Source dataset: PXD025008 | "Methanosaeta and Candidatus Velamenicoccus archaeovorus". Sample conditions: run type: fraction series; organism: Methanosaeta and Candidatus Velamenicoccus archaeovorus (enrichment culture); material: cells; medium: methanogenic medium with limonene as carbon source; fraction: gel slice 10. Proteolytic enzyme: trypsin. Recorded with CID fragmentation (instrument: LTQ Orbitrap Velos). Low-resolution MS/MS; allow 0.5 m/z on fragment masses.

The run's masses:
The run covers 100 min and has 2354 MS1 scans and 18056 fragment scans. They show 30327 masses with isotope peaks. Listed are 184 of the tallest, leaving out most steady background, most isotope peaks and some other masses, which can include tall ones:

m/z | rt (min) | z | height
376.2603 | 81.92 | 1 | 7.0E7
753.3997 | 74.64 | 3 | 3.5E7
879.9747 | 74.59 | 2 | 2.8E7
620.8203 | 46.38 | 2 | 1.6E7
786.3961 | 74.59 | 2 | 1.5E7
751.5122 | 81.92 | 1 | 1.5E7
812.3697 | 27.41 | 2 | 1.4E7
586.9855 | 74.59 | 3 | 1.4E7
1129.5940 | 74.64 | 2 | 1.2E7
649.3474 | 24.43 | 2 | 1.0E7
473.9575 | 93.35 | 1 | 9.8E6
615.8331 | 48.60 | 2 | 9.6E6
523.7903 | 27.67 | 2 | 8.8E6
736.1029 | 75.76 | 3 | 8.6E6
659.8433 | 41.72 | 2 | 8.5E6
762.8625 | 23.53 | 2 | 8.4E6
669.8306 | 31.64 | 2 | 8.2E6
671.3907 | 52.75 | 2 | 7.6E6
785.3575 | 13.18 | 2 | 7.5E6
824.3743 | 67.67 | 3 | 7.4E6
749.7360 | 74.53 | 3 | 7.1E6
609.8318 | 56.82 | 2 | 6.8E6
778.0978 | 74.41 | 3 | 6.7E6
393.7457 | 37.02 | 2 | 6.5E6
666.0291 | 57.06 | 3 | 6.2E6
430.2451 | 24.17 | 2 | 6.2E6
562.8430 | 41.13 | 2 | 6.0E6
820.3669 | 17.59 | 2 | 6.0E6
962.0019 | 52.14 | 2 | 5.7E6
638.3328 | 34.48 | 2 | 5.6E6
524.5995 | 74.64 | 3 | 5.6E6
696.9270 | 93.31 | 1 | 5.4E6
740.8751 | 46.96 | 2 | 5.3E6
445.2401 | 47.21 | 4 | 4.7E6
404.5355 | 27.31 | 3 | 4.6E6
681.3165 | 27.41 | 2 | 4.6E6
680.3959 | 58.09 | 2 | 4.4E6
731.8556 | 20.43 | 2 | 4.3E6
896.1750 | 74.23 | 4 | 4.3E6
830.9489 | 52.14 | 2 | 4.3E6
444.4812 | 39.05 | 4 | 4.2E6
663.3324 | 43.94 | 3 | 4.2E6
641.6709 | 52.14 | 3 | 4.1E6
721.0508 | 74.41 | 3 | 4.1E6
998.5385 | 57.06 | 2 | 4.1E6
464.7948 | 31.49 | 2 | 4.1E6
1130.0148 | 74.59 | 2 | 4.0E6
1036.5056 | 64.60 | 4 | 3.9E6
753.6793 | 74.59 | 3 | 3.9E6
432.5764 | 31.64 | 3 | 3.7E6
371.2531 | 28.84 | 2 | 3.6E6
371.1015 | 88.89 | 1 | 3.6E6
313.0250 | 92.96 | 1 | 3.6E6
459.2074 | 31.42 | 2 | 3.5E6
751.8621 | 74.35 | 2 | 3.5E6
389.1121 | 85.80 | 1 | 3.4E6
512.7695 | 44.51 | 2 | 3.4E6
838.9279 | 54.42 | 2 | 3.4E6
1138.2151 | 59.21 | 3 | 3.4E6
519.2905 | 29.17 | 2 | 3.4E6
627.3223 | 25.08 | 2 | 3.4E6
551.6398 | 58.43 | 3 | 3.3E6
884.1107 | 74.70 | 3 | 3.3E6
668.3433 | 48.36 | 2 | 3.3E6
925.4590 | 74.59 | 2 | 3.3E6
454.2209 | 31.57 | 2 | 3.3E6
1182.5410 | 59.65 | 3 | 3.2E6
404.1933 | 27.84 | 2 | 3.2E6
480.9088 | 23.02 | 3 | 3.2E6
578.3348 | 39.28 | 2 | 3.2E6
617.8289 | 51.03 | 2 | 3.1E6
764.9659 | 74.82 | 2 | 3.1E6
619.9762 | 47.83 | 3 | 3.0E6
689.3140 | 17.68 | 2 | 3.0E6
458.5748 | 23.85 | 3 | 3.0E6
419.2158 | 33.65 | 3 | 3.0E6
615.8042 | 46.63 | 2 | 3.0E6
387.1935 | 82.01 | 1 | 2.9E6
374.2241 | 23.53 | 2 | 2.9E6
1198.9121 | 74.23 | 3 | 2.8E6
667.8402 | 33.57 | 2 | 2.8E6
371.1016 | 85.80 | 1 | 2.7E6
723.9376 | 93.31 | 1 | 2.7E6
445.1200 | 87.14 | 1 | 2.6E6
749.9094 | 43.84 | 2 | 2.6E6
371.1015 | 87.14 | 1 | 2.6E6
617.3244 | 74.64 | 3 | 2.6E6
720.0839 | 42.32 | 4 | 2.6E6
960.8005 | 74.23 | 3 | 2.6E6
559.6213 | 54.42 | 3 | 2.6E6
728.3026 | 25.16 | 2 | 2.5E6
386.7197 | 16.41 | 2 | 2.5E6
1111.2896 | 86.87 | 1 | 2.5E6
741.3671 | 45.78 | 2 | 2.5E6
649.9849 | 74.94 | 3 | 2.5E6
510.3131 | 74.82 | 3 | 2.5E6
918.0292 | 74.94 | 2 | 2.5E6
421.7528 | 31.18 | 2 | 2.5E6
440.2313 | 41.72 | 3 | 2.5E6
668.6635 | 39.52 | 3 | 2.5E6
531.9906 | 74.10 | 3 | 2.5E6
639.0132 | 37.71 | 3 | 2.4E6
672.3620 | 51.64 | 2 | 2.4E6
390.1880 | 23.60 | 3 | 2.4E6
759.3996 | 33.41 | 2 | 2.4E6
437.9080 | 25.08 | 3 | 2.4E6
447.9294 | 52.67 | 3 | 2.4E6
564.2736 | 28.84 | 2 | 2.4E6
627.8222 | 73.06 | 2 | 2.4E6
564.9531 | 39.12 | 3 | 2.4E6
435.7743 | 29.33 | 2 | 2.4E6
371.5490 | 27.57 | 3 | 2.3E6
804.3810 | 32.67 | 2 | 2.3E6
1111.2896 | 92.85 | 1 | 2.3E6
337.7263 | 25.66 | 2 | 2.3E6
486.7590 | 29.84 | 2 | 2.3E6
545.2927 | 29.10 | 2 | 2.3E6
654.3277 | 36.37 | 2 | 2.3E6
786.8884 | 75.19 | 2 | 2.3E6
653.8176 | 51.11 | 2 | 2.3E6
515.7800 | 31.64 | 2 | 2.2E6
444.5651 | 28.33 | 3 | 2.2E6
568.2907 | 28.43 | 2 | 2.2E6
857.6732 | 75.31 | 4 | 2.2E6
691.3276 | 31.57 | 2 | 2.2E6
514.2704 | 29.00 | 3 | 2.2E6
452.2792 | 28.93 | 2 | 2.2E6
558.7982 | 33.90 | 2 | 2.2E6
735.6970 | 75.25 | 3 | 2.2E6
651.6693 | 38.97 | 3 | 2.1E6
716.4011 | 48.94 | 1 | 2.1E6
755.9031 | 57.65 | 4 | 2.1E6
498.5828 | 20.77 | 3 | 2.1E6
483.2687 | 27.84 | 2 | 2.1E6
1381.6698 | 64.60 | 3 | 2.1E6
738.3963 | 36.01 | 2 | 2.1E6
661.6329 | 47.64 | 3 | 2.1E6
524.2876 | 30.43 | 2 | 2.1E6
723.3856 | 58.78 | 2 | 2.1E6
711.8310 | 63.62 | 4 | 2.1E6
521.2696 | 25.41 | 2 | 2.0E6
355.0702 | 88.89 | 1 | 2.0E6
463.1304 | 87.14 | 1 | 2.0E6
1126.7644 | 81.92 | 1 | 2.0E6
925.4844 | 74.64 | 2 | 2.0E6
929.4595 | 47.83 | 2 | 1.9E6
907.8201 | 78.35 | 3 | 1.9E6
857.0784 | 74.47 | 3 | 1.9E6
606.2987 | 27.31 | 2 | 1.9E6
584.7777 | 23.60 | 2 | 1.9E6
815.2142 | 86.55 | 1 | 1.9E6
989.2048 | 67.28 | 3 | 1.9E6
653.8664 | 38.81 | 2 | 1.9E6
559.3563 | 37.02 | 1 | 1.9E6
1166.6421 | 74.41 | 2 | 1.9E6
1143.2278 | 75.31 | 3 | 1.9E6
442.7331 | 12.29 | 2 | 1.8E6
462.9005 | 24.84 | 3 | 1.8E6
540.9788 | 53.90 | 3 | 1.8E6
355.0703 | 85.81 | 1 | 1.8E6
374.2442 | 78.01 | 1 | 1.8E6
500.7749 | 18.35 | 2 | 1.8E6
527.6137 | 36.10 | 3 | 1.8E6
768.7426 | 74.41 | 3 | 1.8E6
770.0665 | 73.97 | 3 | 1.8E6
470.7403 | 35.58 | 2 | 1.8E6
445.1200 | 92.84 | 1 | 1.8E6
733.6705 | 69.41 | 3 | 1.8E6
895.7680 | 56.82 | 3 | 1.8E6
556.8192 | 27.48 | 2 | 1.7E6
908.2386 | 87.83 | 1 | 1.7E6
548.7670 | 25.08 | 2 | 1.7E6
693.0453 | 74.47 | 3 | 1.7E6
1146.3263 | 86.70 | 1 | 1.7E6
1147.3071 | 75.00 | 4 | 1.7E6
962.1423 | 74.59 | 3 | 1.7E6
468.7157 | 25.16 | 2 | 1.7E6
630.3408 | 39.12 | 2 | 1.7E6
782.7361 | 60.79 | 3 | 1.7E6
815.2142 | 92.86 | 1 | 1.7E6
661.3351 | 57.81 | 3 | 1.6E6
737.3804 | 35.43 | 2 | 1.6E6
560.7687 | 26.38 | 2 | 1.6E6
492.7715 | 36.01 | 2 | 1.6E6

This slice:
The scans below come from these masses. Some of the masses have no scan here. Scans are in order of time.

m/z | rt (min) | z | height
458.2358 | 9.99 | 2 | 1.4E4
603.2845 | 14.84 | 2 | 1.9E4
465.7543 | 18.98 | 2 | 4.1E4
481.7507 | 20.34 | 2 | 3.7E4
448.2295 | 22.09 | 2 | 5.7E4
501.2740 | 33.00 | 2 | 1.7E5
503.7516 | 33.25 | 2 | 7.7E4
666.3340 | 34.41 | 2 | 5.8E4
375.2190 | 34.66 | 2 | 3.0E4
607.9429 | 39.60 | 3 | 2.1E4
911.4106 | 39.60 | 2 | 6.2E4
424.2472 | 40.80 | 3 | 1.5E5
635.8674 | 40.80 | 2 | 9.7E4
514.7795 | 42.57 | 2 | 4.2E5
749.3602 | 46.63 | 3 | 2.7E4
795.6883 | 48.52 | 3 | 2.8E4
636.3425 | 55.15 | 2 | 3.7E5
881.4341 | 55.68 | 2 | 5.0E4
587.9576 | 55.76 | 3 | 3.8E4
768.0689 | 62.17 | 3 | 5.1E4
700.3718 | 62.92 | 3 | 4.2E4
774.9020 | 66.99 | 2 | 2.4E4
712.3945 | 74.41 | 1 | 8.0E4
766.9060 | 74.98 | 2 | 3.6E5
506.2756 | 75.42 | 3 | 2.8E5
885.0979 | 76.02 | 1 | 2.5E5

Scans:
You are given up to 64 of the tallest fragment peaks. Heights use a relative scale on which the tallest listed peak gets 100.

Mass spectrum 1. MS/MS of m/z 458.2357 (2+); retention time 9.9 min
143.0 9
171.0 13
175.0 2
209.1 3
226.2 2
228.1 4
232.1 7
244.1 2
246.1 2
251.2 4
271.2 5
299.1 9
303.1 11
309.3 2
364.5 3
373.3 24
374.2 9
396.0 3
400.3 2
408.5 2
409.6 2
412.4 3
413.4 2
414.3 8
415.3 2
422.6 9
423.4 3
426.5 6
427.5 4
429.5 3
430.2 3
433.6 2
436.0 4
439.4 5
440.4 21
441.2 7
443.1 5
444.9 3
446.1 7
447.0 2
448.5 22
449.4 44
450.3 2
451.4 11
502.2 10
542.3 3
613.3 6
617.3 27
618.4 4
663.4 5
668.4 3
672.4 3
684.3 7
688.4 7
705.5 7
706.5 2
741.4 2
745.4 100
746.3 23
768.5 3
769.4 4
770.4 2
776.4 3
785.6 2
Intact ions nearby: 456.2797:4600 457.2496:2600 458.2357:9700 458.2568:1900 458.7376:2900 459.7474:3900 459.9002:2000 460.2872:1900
Interpreted peaks: y8 745.4, prec-H2O^2 449.4, y6 617.3, y8^2 373.3, y8 iso1 746.3, b2 171.0, y3 303.1, y5 502.2, a2 143.0, y9^2 422.6, y4 374.2, b4 299.1, b5 414.3, b8 684.3, y2 232.1, y7 688.4, b7 613.3, a4 271.2, b3 228.1, y6 iso1 618.4, b6 542.3, y1 175.0, b5 iso1 415.3, b9 741.4
Putative peptide: AVGADQAAGR, secure, 99%

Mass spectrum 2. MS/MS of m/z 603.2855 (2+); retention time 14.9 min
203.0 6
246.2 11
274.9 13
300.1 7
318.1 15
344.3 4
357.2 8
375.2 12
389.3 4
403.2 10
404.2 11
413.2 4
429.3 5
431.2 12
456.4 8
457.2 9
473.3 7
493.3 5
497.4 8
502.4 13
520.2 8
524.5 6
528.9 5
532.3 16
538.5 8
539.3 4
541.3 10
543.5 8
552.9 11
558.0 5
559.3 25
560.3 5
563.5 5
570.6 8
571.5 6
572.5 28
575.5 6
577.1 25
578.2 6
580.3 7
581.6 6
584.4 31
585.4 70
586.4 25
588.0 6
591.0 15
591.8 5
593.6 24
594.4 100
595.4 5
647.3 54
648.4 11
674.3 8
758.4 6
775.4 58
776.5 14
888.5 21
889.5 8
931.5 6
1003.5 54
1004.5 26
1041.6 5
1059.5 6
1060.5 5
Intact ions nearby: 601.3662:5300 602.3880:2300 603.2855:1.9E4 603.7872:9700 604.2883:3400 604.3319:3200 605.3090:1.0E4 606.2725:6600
Interpreted peaks: prec-H2O^2 594.4, y7 775.4, y9 1003.5, y6 647.3, y9 iso1 1004.5, b5 559.3, y8 888.5, y5 532.3, b3 318.1, y7 iso1 776.5, y9^2 502.4, b4 431.2, y6 iso1 648.4, y4 404.2, y10^2 552.9, a4 403.2, b5-H2O 541.3, y8 iso1 889.5, b6 674.3, b3-H2O 300.1, b2 203.0, b8 931.5, y7-NH3 758.4, b10 1059.5, b10-H2O 1041.6, b10 iso1 1060.5, b5 iso1 560.3, b4-H2O 413.2
Putative peptide: TTDLQDQEGAK, secure, 99%

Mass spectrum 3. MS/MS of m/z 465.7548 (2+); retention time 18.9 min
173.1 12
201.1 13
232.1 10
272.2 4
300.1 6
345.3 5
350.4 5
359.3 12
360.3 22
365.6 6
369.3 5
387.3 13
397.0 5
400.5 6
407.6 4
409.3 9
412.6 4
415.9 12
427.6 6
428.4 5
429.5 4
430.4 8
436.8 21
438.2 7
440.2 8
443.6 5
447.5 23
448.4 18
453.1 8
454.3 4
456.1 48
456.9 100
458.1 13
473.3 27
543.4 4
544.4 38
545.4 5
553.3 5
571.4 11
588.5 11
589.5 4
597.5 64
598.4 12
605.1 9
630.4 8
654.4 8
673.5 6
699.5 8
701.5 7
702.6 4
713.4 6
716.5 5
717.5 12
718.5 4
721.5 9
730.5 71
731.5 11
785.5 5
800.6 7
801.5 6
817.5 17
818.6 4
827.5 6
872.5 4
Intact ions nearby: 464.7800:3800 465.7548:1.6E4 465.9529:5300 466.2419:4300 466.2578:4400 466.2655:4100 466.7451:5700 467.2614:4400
Interpreted peaks: prec-H2O^2 456.9, y7 730.5, y5 544.4, y4 473.3, y3 360.3, y8 817.5, b2 201.1, b4 387.3, a2 173.1, b6 571.4, y7 iso1 731.5, y2 232.1, y8^2 409.3, b7 699.5, b5-H2O 440.2, y6 673.5, y7-NH3 713.4, b6-H2O 553.3, b4-H2O 369.3, y5 iso1 545.4, y8 iso1 818.6, a6 543.4
Putative peptide: LSGEALQGR, secure, 99%

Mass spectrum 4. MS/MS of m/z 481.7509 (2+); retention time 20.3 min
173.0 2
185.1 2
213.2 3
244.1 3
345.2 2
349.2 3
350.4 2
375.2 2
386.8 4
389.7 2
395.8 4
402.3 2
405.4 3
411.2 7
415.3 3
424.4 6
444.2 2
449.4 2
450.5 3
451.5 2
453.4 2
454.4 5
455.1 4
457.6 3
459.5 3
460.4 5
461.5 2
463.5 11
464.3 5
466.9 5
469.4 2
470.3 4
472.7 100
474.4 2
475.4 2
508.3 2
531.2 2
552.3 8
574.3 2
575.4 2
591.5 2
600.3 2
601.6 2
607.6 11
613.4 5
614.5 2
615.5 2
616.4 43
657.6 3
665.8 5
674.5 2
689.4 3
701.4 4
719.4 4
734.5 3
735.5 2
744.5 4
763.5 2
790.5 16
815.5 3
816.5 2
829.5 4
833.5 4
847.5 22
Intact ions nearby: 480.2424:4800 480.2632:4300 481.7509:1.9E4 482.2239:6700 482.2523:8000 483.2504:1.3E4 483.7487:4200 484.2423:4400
Interpreted peaks: none
Putative peptide: no confident match

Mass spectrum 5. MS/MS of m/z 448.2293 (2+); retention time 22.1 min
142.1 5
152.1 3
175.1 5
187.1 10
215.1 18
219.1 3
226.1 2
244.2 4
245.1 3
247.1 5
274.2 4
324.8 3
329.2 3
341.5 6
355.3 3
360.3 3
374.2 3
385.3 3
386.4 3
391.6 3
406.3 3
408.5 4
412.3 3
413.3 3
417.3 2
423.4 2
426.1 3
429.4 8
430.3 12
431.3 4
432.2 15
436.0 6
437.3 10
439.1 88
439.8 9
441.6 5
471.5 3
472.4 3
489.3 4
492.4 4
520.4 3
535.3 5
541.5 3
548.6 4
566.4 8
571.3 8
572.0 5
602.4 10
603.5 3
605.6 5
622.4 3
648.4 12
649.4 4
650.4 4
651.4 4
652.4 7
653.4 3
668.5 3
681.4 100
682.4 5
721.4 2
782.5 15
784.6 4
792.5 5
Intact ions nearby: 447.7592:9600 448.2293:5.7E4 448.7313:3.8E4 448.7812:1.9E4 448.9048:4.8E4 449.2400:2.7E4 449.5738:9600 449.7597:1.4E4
Interpreted peaks: y5 681.4, prec-H2O^2 439.1, b2 215.1, y6 782.5, y3 437.3, a2 187.1, y4 566.4, y5 iso1 682.4, y1 175.1, y2 274.2, b5 622.4, b6 721.4
Putative peptide: LTDEYVR, secure, 98%

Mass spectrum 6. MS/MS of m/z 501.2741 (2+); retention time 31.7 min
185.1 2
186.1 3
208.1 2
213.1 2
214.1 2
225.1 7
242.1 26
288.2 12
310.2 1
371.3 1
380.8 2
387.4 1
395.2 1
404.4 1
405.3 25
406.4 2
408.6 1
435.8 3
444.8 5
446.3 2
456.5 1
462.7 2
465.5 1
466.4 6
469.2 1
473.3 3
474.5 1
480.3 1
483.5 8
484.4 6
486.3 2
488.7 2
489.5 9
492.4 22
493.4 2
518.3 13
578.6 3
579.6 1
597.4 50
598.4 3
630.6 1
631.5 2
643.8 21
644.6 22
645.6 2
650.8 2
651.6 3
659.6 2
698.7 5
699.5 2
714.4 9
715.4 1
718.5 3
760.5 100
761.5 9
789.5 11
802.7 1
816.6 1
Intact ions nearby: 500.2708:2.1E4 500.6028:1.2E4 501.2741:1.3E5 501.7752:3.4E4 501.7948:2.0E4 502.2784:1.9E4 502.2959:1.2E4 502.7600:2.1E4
Interpreted peaks: y6 760.5, y5 597.4, b2 242.1, b3 405.3, prec-H2O^2 492.4, y2 288.2, b6 714.4, y6 iso1 761.5, b2-NH3 225.1, y7^2 444.8, y5 iso1 598.4, y7-H2O^2 435.8, y6^2 380.8, b3 iso1 406.4, b6 iso1 715.4
Putative peptide: IQYPPDIR, favoured, 70%

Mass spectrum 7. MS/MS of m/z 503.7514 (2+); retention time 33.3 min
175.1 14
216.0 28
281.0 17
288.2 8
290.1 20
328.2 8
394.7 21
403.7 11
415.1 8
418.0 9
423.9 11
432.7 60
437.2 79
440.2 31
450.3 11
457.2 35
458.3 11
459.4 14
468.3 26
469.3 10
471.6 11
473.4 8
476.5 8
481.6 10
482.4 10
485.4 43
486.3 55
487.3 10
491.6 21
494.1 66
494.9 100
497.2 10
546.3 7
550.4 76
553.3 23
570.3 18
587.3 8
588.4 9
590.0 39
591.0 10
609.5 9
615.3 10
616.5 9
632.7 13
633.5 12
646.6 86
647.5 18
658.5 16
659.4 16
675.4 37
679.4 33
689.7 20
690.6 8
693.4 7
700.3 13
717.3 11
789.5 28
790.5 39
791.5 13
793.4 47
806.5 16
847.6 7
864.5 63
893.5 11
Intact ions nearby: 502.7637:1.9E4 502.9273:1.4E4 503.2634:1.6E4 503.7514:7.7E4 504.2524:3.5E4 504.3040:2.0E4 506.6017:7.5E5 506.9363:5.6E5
Interpreted peaks: prec-H2O^2 494.9, y3 437.2, y4 550.4, y7 864.5, y7^2 432.7, y6 793.4, b5 457.2, y5 679.4, b5-NH3 440.2, y8^2 468.3, b6-NH3 553.3, y2 290.1, b6 570.3, y1 175.1, b7-NH3 700.3, b5 iso1 458.3, b7 717.3, b4 328.2, y7-NH3 847.6
Putative peptide: AAANELFDR, secure, 99%

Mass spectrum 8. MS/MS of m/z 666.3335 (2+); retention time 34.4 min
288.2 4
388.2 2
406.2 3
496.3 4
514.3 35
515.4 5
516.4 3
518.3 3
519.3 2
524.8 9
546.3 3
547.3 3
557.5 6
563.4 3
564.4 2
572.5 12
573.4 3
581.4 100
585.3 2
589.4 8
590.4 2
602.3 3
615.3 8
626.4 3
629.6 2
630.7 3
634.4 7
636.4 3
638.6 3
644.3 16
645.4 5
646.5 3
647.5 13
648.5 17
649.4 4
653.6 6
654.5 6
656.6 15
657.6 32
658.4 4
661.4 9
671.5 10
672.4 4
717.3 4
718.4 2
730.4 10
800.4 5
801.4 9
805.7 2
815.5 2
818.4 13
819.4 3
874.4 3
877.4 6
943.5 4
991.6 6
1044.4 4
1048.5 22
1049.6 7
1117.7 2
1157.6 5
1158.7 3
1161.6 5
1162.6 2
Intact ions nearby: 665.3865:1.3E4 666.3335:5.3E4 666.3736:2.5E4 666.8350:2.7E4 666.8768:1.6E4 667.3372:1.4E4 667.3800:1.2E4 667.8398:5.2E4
Interpreted peaks: y10^2 581.4, y4 514.3, prec-H2O^2 657.6, y9 1048.5, b8 818.4, y10-H2O^2 572.5, y6 730.4, y9^2 524.8, b8-NH3 801.4, y5 615.3, y9 iso1 1049.6, y7 877.4, b8-H2O 800.4, y10 1161.6, y4 iso1 515.4, b11 1157.6, y2 288.2, b7 717.3, b10 1044.4, b6 602.3, b8 iso1 819.4, b11 iso1 1158.7, y10 iso1 1162.6, b6-NH3 585.3, b7 iso1 718.4
Putative peptide: AVLGNM(ox)DTPELR, secure, 99%

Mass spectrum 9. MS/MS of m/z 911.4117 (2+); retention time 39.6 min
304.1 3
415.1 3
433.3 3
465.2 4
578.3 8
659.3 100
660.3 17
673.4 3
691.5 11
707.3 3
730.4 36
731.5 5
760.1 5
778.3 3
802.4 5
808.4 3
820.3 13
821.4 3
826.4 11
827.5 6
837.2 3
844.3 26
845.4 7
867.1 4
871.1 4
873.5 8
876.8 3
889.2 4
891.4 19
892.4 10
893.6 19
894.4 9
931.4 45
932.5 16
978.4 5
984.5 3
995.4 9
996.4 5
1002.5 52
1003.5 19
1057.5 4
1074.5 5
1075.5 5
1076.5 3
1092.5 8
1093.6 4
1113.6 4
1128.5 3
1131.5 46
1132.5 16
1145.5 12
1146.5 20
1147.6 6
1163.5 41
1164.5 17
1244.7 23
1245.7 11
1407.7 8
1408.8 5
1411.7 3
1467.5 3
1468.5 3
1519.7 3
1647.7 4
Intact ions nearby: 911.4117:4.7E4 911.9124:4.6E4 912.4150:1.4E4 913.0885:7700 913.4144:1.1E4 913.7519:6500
Interpreted peaks: y5 659.3, y9 1002.5, y10 1131.5, y8 931.4, b11 1163.5, y6 730.4, y7 844.3, y11 1244.7, b11-NH3 1146.5, b8 891.4, y9 iso1 1003.5, y5 iso1 660.3, b11 iso1 1164.5, y8 iso1 932.5, y10 iso1 1132.5, b7 820.3, b11-H2O 1145.5, y11 iso1 1245.7, y7-H2O or y14^2 826.4, b6 691.5, b8 iso1 892.4, b8-H2O 873.5, y12 1407.7, b5 578.3, b10 1092.5, y7 iso1 845.4, b11-NH3 iso1 1147.6, y6 iso1 731.5, b7-H2O 802.4, y12 iso1 1408.8, b10-NH3 1075.5, b10-H2O 1074.5, b9 978.4, y10-H2O 1113.6, b15 1647.7, b10 iso1 1093.6, y13-NH3 1519.7, b6-H2O 673.4, y2 304.1, y3 433.3, b10-NH3 iso1 1076.5, y9-H2O 984.5, b7 iso1 821.4
Putative peptide: LGDEYLEASNAPEEER, secure, 99%

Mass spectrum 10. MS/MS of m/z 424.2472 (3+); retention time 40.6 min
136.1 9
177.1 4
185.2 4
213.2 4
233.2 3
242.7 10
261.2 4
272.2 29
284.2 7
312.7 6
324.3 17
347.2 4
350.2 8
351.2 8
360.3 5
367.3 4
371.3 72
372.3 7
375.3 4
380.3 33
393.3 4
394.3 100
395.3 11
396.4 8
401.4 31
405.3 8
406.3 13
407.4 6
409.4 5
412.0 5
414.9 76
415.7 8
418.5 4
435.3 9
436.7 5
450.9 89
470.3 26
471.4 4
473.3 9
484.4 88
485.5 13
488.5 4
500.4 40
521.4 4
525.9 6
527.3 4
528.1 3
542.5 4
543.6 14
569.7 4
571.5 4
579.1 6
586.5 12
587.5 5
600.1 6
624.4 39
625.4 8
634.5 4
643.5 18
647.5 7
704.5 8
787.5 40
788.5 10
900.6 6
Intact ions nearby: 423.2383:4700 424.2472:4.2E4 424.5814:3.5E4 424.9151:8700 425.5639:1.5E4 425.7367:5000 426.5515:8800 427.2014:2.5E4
Interpreted peaks: b7^2 394.3, y8^2 or b8^2 450.9, y4 484.4, y3 or b3 371.3, b7 787.5, b9^2 500.4, b6 624.4, y7^2 401.4, y2 272.2, b4 470.3, y5^2 324.3, y4 iso1 485.5, y4^2 242.7, b7 iso1 788.5, Imm-Y 136.1, y6 704.5, b6 iso1 625.4, b5^2 284.2, y5 647.5, b6^2 312.7, b4 iso1 471.4
Putative peptide: RVDVPGYLVPR, secure, 99%

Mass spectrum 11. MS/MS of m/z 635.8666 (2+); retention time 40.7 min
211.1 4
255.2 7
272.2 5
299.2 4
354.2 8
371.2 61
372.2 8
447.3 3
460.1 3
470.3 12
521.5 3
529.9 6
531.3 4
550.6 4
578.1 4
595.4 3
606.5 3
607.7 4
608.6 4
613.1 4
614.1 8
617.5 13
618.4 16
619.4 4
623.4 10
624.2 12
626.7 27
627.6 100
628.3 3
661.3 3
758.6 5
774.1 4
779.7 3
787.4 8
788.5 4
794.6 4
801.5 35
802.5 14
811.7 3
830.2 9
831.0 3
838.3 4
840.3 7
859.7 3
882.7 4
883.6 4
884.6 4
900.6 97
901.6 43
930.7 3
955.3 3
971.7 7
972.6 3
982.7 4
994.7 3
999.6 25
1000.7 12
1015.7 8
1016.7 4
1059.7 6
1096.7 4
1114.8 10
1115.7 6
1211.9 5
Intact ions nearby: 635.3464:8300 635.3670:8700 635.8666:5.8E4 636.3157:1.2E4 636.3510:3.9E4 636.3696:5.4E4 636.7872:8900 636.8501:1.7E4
The same neutral mass as scan 10, at another charge and at about the same time. Recurring here: scan 10's b4, b6, b7 and y2.
Interpreted peaks: y8 900.6, y3 or b3 371.2, y8 iso1 901.6, y7 801.5, prec-H2O^2 626.7, b9 999.6, y7 iso1 802.5, b4 470.3, b9 iso1 1000.7, b6 624.2, y10 1114.8, b3-NH3 354.2, b7 787.4, y9 1015.7, y2-NH3 255.2, y10 iso1 1115.7, y2 272.2, b9-NH3 982.7, y9 iso1 1016.7, b7 iso1 788.5, b6-H2O 606.5
Putative peptide: RVDVPGYLVPR, secure, 99%

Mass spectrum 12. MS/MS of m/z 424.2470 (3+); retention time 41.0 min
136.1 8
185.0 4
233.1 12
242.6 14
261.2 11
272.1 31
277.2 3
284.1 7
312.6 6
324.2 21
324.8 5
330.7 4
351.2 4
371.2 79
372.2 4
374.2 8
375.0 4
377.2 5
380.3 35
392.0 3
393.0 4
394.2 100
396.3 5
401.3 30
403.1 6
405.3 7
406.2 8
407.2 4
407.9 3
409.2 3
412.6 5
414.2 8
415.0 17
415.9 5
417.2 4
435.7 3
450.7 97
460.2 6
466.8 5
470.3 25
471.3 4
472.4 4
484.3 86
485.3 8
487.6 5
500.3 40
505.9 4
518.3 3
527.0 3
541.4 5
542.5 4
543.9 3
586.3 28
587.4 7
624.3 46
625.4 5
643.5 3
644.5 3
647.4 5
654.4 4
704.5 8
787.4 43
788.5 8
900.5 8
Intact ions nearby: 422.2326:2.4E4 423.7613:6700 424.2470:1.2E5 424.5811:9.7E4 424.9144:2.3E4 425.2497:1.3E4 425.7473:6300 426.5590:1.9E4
The same neutral mass as scan 11, in a different charge state and at about the same time. Shared peaks include scan 11's b4, b6, b7 and y2.
Interpreted peaks: b7^2 394.2, y8^2 or b8^2 450.7, y4 484.3, y3 or b3 371.2, b6 624.3, b7 787.4, b9^2 500.3, y2 272.1, y7^2 401.3, b4 470.3, y5^2 324.2, y4^2 242.6, y4 iso1 485.3, b7 iso1 788.5, Imm-Y 136.1, y6 704.5, b6 iso1 625.4, y5 647.4, b4 iso1 471.3
Putative peptide: RVDVPGYLVPR, secure, 99%

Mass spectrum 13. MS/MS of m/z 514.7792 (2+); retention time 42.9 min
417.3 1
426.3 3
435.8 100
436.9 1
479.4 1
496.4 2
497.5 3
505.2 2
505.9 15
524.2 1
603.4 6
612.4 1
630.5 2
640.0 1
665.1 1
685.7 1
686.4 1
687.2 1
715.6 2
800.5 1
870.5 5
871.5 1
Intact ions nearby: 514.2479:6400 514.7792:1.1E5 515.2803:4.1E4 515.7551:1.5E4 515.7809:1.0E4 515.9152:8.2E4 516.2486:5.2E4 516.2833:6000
Interpreted peaks: y7^2 435.8, prec-H2O^2 505.9, y4 603.4, y7 870.5, b5 426.3, y3 417.3, y7 iso1 871.5
Putative peptide: ASPGLWIER, secure, 99%

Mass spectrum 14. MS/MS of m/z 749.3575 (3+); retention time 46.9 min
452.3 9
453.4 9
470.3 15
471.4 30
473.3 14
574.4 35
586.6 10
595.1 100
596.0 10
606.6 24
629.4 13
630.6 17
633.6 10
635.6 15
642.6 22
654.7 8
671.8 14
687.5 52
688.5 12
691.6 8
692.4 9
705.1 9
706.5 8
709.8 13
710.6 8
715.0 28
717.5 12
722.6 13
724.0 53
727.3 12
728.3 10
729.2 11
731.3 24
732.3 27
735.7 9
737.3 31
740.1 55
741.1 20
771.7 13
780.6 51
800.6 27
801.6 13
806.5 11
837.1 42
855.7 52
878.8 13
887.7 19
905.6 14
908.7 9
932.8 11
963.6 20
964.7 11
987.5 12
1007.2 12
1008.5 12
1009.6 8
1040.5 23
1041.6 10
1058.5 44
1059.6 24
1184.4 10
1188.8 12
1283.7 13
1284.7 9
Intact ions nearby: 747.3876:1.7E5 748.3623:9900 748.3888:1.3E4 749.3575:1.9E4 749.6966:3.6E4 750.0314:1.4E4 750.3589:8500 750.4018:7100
Interpreted peaks: y11^2 595.1, b12^2 724.0, y7 687.5, b13^2 780.6, b9 1058.5, b14^2 837.1, y6 574.4, b12-H2O^2 715.0, y8 800.6, b9 iso1 1059.6, b11^2 642.6, y9 963.6, b15^2 887.7, y12^2 630.6, y5 473.3, y8 iso1 801.6, b11 1283.7, y7 iso1 688.5, b8 987.5, y11 1188.8, y9 iso1 964.7, b11 iso1 1284.7, y16^2 908.7
Putative peptide: EGEDQHQYAPQYLLTPTGAK, probable, 90%

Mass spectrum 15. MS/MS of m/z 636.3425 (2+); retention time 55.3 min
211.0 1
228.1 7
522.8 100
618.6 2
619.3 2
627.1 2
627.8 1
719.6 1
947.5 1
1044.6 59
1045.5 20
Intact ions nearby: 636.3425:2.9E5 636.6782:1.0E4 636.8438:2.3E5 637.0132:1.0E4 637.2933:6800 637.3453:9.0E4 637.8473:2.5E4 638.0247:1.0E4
Interpreted peaks: y9^2 522.8, y9 1044.6, y9 iso1 1045.5, b2 228.1, y8 947.5
Putative peptide: VQPPVWAEFAK, uncertain, 60%

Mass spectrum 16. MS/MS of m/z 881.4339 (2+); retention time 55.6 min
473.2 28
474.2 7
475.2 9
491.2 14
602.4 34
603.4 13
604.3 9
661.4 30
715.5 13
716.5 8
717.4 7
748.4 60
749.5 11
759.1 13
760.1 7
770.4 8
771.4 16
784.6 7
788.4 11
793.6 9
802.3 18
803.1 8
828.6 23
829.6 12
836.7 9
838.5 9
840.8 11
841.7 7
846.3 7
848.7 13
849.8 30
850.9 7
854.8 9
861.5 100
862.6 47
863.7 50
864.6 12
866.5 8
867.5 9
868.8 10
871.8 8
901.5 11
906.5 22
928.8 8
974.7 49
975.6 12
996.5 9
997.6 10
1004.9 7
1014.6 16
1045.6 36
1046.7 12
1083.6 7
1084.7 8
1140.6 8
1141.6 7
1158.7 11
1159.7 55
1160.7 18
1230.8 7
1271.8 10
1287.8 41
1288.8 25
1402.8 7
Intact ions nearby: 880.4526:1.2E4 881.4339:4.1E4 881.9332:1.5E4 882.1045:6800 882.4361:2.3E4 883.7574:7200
Interpreted peaks: y9 861.5, y8 748.4, y12 1159.7, y10 974.7, y9 iso1 862.6, y14 1287.8, y11 1045.6, y7 661.4, y14 iso1 1288.8, y12 iso1 1160.7, b9-NH3 771.4, b11 1014.6, y5 491.2, y16^2 759.1, y10 iso1 975.6, y11 iso1 1046.7, y8 iso1 749.5, b13 1158.7, b9 788.4, b10 901.5, b14 1271.8, b11-NH3 997.6, b5 475.2, b11-H2O 996.5, b13-H2O 1140.6, b9-H2O 770.4, b12-H2O 1083.6, b8 717.4, y13 1230.8, y15 1402.8
Putative peptide: ASSNDGANAILSGLADSAK, secure, 99%

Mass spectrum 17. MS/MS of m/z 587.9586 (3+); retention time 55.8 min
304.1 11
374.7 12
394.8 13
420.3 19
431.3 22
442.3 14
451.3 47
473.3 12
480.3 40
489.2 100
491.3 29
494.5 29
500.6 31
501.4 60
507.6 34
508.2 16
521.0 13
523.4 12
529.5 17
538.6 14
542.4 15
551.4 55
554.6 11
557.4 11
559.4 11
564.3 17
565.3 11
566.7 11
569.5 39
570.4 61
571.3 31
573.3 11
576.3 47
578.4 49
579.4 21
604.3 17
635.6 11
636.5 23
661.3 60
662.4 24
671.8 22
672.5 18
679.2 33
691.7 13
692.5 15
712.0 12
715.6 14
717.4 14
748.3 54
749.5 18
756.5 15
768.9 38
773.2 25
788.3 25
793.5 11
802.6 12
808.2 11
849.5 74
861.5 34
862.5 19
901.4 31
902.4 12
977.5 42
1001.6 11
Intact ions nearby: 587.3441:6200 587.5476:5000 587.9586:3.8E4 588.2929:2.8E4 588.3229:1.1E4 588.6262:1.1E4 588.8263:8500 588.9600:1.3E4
The same neutral mass as scan 16, in a different charge state and at about the same time. Shared peaks include scan 16's b8, b9, b10, y5, y7, y8 and y9.
Interpreted peaks: y7 661.3, b12^2 551.4, y8 748.3, b10^2 451.3, y9 861.5, b11^2 507.6, b10 901.4, y5 491.3, b9 788.3, y7 iso1 662.4, b14^2 636.5, b15^2 671.8, y9^2 431.3, y4 420.3, y9 iso1 862.5, y8 iso1 749.5, y6 604.3, b12-H2O^2 542.4, b8 717.4, b9^2 394.8, y11^2 523.4, y8^2 374.7, y5-H2O 473.3, y17^2 802.6, b10 iso1 902.4
Putative peptide: ASSNDGANAILSGLADSAK, secure, 99%

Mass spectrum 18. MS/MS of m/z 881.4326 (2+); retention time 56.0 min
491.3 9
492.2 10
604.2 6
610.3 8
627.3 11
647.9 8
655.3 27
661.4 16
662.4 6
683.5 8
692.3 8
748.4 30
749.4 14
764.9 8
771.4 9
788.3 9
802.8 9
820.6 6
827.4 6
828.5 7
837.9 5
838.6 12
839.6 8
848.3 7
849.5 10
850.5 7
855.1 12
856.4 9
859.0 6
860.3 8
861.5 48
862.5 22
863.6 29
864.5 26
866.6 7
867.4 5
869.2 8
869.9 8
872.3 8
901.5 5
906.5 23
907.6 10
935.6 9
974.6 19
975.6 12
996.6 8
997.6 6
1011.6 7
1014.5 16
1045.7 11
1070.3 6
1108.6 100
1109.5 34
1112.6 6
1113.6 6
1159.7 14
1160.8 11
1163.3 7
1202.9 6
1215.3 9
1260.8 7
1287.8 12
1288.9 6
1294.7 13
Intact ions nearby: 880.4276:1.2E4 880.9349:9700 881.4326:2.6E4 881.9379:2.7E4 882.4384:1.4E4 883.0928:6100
The same precursor as scan 16 and at about the same time. The peaks in common include scan 16's y5, y7, y8, y9, y10, y11, y12 and y14.
Interpreted peaks: y9 861.5, y8 748.4, y9 iso1 862.5, y10 974.6, b11 1014.5, y7 661.4, y8 iso1 749.4, y12 1159.7, y10 iso1 975.6, y14 1287.8, y12 iso1 1160.8, y11 1045.7, b9 788.3, b9-NH3 771.4, y5 491.3, b11-H2O 996.6, y7 iso1 662.4, y6 604.2, y14 iso1 1288.9, b10 901.5
Putative peptide: ASSNDGANAILSGLADSAK, secure, 99%

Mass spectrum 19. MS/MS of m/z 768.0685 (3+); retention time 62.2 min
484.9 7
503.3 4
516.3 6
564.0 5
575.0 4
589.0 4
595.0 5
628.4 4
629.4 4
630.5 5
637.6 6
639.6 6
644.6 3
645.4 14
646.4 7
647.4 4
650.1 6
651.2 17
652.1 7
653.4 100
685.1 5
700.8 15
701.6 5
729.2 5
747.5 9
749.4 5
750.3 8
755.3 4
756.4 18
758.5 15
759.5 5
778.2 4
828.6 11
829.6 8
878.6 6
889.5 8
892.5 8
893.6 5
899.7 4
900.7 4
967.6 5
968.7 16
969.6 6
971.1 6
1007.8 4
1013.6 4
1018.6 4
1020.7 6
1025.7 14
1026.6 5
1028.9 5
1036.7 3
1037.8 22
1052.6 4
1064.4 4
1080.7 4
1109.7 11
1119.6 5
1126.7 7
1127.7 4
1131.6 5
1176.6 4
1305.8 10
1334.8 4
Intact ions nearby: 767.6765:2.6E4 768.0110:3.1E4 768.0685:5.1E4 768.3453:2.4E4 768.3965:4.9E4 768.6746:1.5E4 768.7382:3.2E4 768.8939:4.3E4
Interpreted peaks: y18^3 653.4, y19^2 1037.8, y8 968.7, y6 758.5, y9 1025.7, y5 645.4, y10-NH3 1109.7, y5 iso1 646.4, y8^2 484.9, y10 1126.7, b12^2 639.6, y8 iso1 969.6, y4 516.3, y10^2 564.0, y9 iso1 1026.6, y6 iso1 759.5, b11^2 589.0, y10 iso1 1127.7, b13 1334.8, b11 1176.6, b10 1013.6
Putative peptide: VEN(deam)GKVVDGNYTGPILEEVIR, probable, 95%

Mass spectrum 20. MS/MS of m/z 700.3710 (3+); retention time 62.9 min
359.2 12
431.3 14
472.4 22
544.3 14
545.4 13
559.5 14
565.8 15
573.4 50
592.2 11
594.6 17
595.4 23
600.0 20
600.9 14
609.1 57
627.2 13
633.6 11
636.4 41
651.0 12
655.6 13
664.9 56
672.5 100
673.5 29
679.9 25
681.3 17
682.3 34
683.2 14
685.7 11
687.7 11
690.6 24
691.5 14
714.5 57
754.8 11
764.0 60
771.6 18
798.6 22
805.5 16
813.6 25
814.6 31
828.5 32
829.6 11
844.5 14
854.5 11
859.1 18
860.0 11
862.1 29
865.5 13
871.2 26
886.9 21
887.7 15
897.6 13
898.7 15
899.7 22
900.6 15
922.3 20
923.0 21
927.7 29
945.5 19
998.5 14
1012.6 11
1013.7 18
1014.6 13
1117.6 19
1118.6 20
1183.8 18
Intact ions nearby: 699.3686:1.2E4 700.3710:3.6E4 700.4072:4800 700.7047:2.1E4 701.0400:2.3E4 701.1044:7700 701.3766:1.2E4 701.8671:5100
Interpreted peaks: y6 672.5, b16^2 764.0, b15^2 714.5, b14^2 664.9, y5 573.4, b13^2 636.4, y8 828.5, b17^2 814.6, b18-H2O^2 862.1, b19^2 927.7, y6 iso1 673.5, b18^2 871.2, y16^2 813.6, y4 472.4, y17^2 886.9, y7 771.6, b10 998.5, y3 359.2, y8 iso1 829.6
Putative peptide: VGVAFGSHGWSGEGVVTLIAR, secure, 99%

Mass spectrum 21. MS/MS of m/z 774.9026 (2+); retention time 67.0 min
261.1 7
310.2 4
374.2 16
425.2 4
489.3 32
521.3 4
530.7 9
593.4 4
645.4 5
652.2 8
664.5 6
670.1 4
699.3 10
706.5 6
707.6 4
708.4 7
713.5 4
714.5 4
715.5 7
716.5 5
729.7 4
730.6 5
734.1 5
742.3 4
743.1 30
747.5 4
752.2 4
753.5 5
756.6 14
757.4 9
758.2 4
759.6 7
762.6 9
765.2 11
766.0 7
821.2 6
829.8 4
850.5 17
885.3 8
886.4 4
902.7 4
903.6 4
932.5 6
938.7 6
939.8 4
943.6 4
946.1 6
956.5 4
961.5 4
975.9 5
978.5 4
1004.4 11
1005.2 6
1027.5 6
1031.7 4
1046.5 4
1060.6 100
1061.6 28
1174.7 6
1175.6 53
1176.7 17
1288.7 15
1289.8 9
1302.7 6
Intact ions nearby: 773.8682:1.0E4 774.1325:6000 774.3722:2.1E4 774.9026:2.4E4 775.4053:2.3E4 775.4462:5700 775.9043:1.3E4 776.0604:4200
Interpreted peaks: y10 1060.6, y11 1175.6, b4 489.3, y10 iso1 1061.6, y8 850.5, y11 iso1 1176.7, b3 374.2, y12 1288.7, b6 699.3, y10^2 530.7, b8 885.3, b2 261.1, y6 664.5, y5 593.4, b8 iso1 886.4, b9 956.5
Putative peptide: M(ox)LLDPLADAM(ox)SVIK, secure, 99%

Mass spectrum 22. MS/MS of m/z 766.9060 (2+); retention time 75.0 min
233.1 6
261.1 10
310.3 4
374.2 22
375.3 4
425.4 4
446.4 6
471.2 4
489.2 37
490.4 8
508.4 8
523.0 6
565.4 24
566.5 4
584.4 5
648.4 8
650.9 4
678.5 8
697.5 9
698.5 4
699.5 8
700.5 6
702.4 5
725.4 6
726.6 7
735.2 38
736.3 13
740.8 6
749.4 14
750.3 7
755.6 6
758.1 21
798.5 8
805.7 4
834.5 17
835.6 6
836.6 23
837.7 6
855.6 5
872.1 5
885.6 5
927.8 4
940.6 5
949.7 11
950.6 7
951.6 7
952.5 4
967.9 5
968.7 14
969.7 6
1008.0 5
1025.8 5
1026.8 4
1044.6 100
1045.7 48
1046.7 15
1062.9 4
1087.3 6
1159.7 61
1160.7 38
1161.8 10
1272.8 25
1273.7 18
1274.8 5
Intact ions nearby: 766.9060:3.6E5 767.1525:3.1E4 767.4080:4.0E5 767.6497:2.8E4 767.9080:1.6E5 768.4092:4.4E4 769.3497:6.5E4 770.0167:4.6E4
Relative to scan 21, this peptide measures about 15.99 Da lighter. Shared peaks include that scan's b2, b3, b4, b6 and b8. Shifted by that mass, divided by the ion's charge: scan 21's y6 to 648.4, y8 to 834.5, y10 to 1044.6, y10^2 to 523.0, y11 to 1159.7.
Interpreted peaks: y10 1044.6, y11 1159.7, y10 iso1 1045.7, y11 iso1 1160.7, b4 489.2, y12 1272.8, b3 374.2, prec-H2O^2 758.1, y8 834.5, b2 261.1, b6 699.5, b4 iso1 490.4, y6 648.4, a2 233.1, y8 iso1 835.6, y4 446.4, y10^2 523.0, b8 885.6, b4-H2O 471.2, b3 iso1 375.3
Putative peptide: M(ox)LLDPLADAMSVIK, secure, 99%

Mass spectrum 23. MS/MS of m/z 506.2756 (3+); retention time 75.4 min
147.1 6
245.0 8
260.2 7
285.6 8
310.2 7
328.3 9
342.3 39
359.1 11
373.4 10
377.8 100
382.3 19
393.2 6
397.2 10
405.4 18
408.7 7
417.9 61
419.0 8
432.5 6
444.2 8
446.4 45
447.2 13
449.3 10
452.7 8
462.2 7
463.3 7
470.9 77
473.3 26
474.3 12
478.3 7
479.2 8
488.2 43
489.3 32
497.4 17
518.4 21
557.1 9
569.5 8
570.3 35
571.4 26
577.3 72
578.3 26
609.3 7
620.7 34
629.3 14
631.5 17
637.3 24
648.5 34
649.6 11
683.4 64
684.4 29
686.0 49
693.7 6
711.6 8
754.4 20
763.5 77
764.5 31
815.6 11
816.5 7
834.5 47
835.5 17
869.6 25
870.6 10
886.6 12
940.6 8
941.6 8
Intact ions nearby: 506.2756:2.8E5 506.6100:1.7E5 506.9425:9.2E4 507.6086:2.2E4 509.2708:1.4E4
Against scan 22, this peptide measures about 15.99 Da lighter. Recurring here: that scan's y4, y6 and y8. Moved by the same mass: that scan's b4 to 473.3, b6 to 683.4, b8 to 869.6.
Interpreted peaks: b7^2 377.8, b9^2 470.9, y7 763.5, y5 577.3, b6 683.4, y8^2 417.9, b13^2 686.0, y8 834.5, y4 446.4, y3-NH3 or b6^2 342.3, b5 570.3, y6 648.5, y7 iso1 764.5, b6 iso1 684.4, y5 iso1 578.3, b4 473.3, b8 869.6, y12^2 637.3, b7 754.4, y7^2 382.3, y8 iso1 835.5, b12^2 629.3, y4 iso1 447.2, y6 iso1 649.6, b8 iso1 870.6, b9 940.6, y2 260.2, y13^2 693.7, y1 147.1
Putative peptide: MLLDPLADAMSVIK, secure, 99%

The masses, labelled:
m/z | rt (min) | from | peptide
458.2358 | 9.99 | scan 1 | AVGADQAAGR
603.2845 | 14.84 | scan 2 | TTDLQDQEGAK
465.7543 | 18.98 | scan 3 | LSGEALQGR
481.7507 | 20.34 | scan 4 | unknown
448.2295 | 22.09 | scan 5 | LTDEYVR
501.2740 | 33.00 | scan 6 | IQYPPDIR (uncertain)
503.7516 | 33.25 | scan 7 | AAANELFDR
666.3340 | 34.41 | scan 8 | AVLGNM(ox)DTPELR
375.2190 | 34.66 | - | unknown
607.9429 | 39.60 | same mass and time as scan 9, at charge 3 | LGDEYLEASNAPEEER
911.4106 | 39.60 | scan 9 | LGDEYLEASNAPEEER
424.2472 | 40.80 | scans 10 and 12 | RVDVPGYLVPR
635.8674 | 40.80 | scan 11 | RVDVPGYLVPR
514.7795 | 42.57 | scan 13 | ASPGLWIER
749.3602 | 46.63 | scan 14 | EGEDQHQYAPQYLLTPTGAK
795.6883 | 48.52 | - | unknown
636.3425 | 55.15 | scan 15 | VQPPVWAEFAK (uncertain)
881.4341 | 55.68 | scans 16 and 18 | ASSNDGANAILSGLADSAK
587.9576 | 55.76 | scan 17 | ASSNDGANAILSGLADSAK
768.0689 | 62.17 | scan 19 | VEN(deam)GKVVDGNYTGPILEEVIR
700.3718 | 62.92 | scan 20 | VGVAFGSHGWSGEGVVTLIAR
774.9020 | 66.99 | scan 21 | M(ox)LLDPLADAM(ox)SVIK
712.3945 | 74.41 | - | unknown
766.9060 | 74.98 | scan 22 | M(ox)LLDPLADAMSVIK
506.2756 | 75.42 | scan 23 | MLLDPLADAMSVIK
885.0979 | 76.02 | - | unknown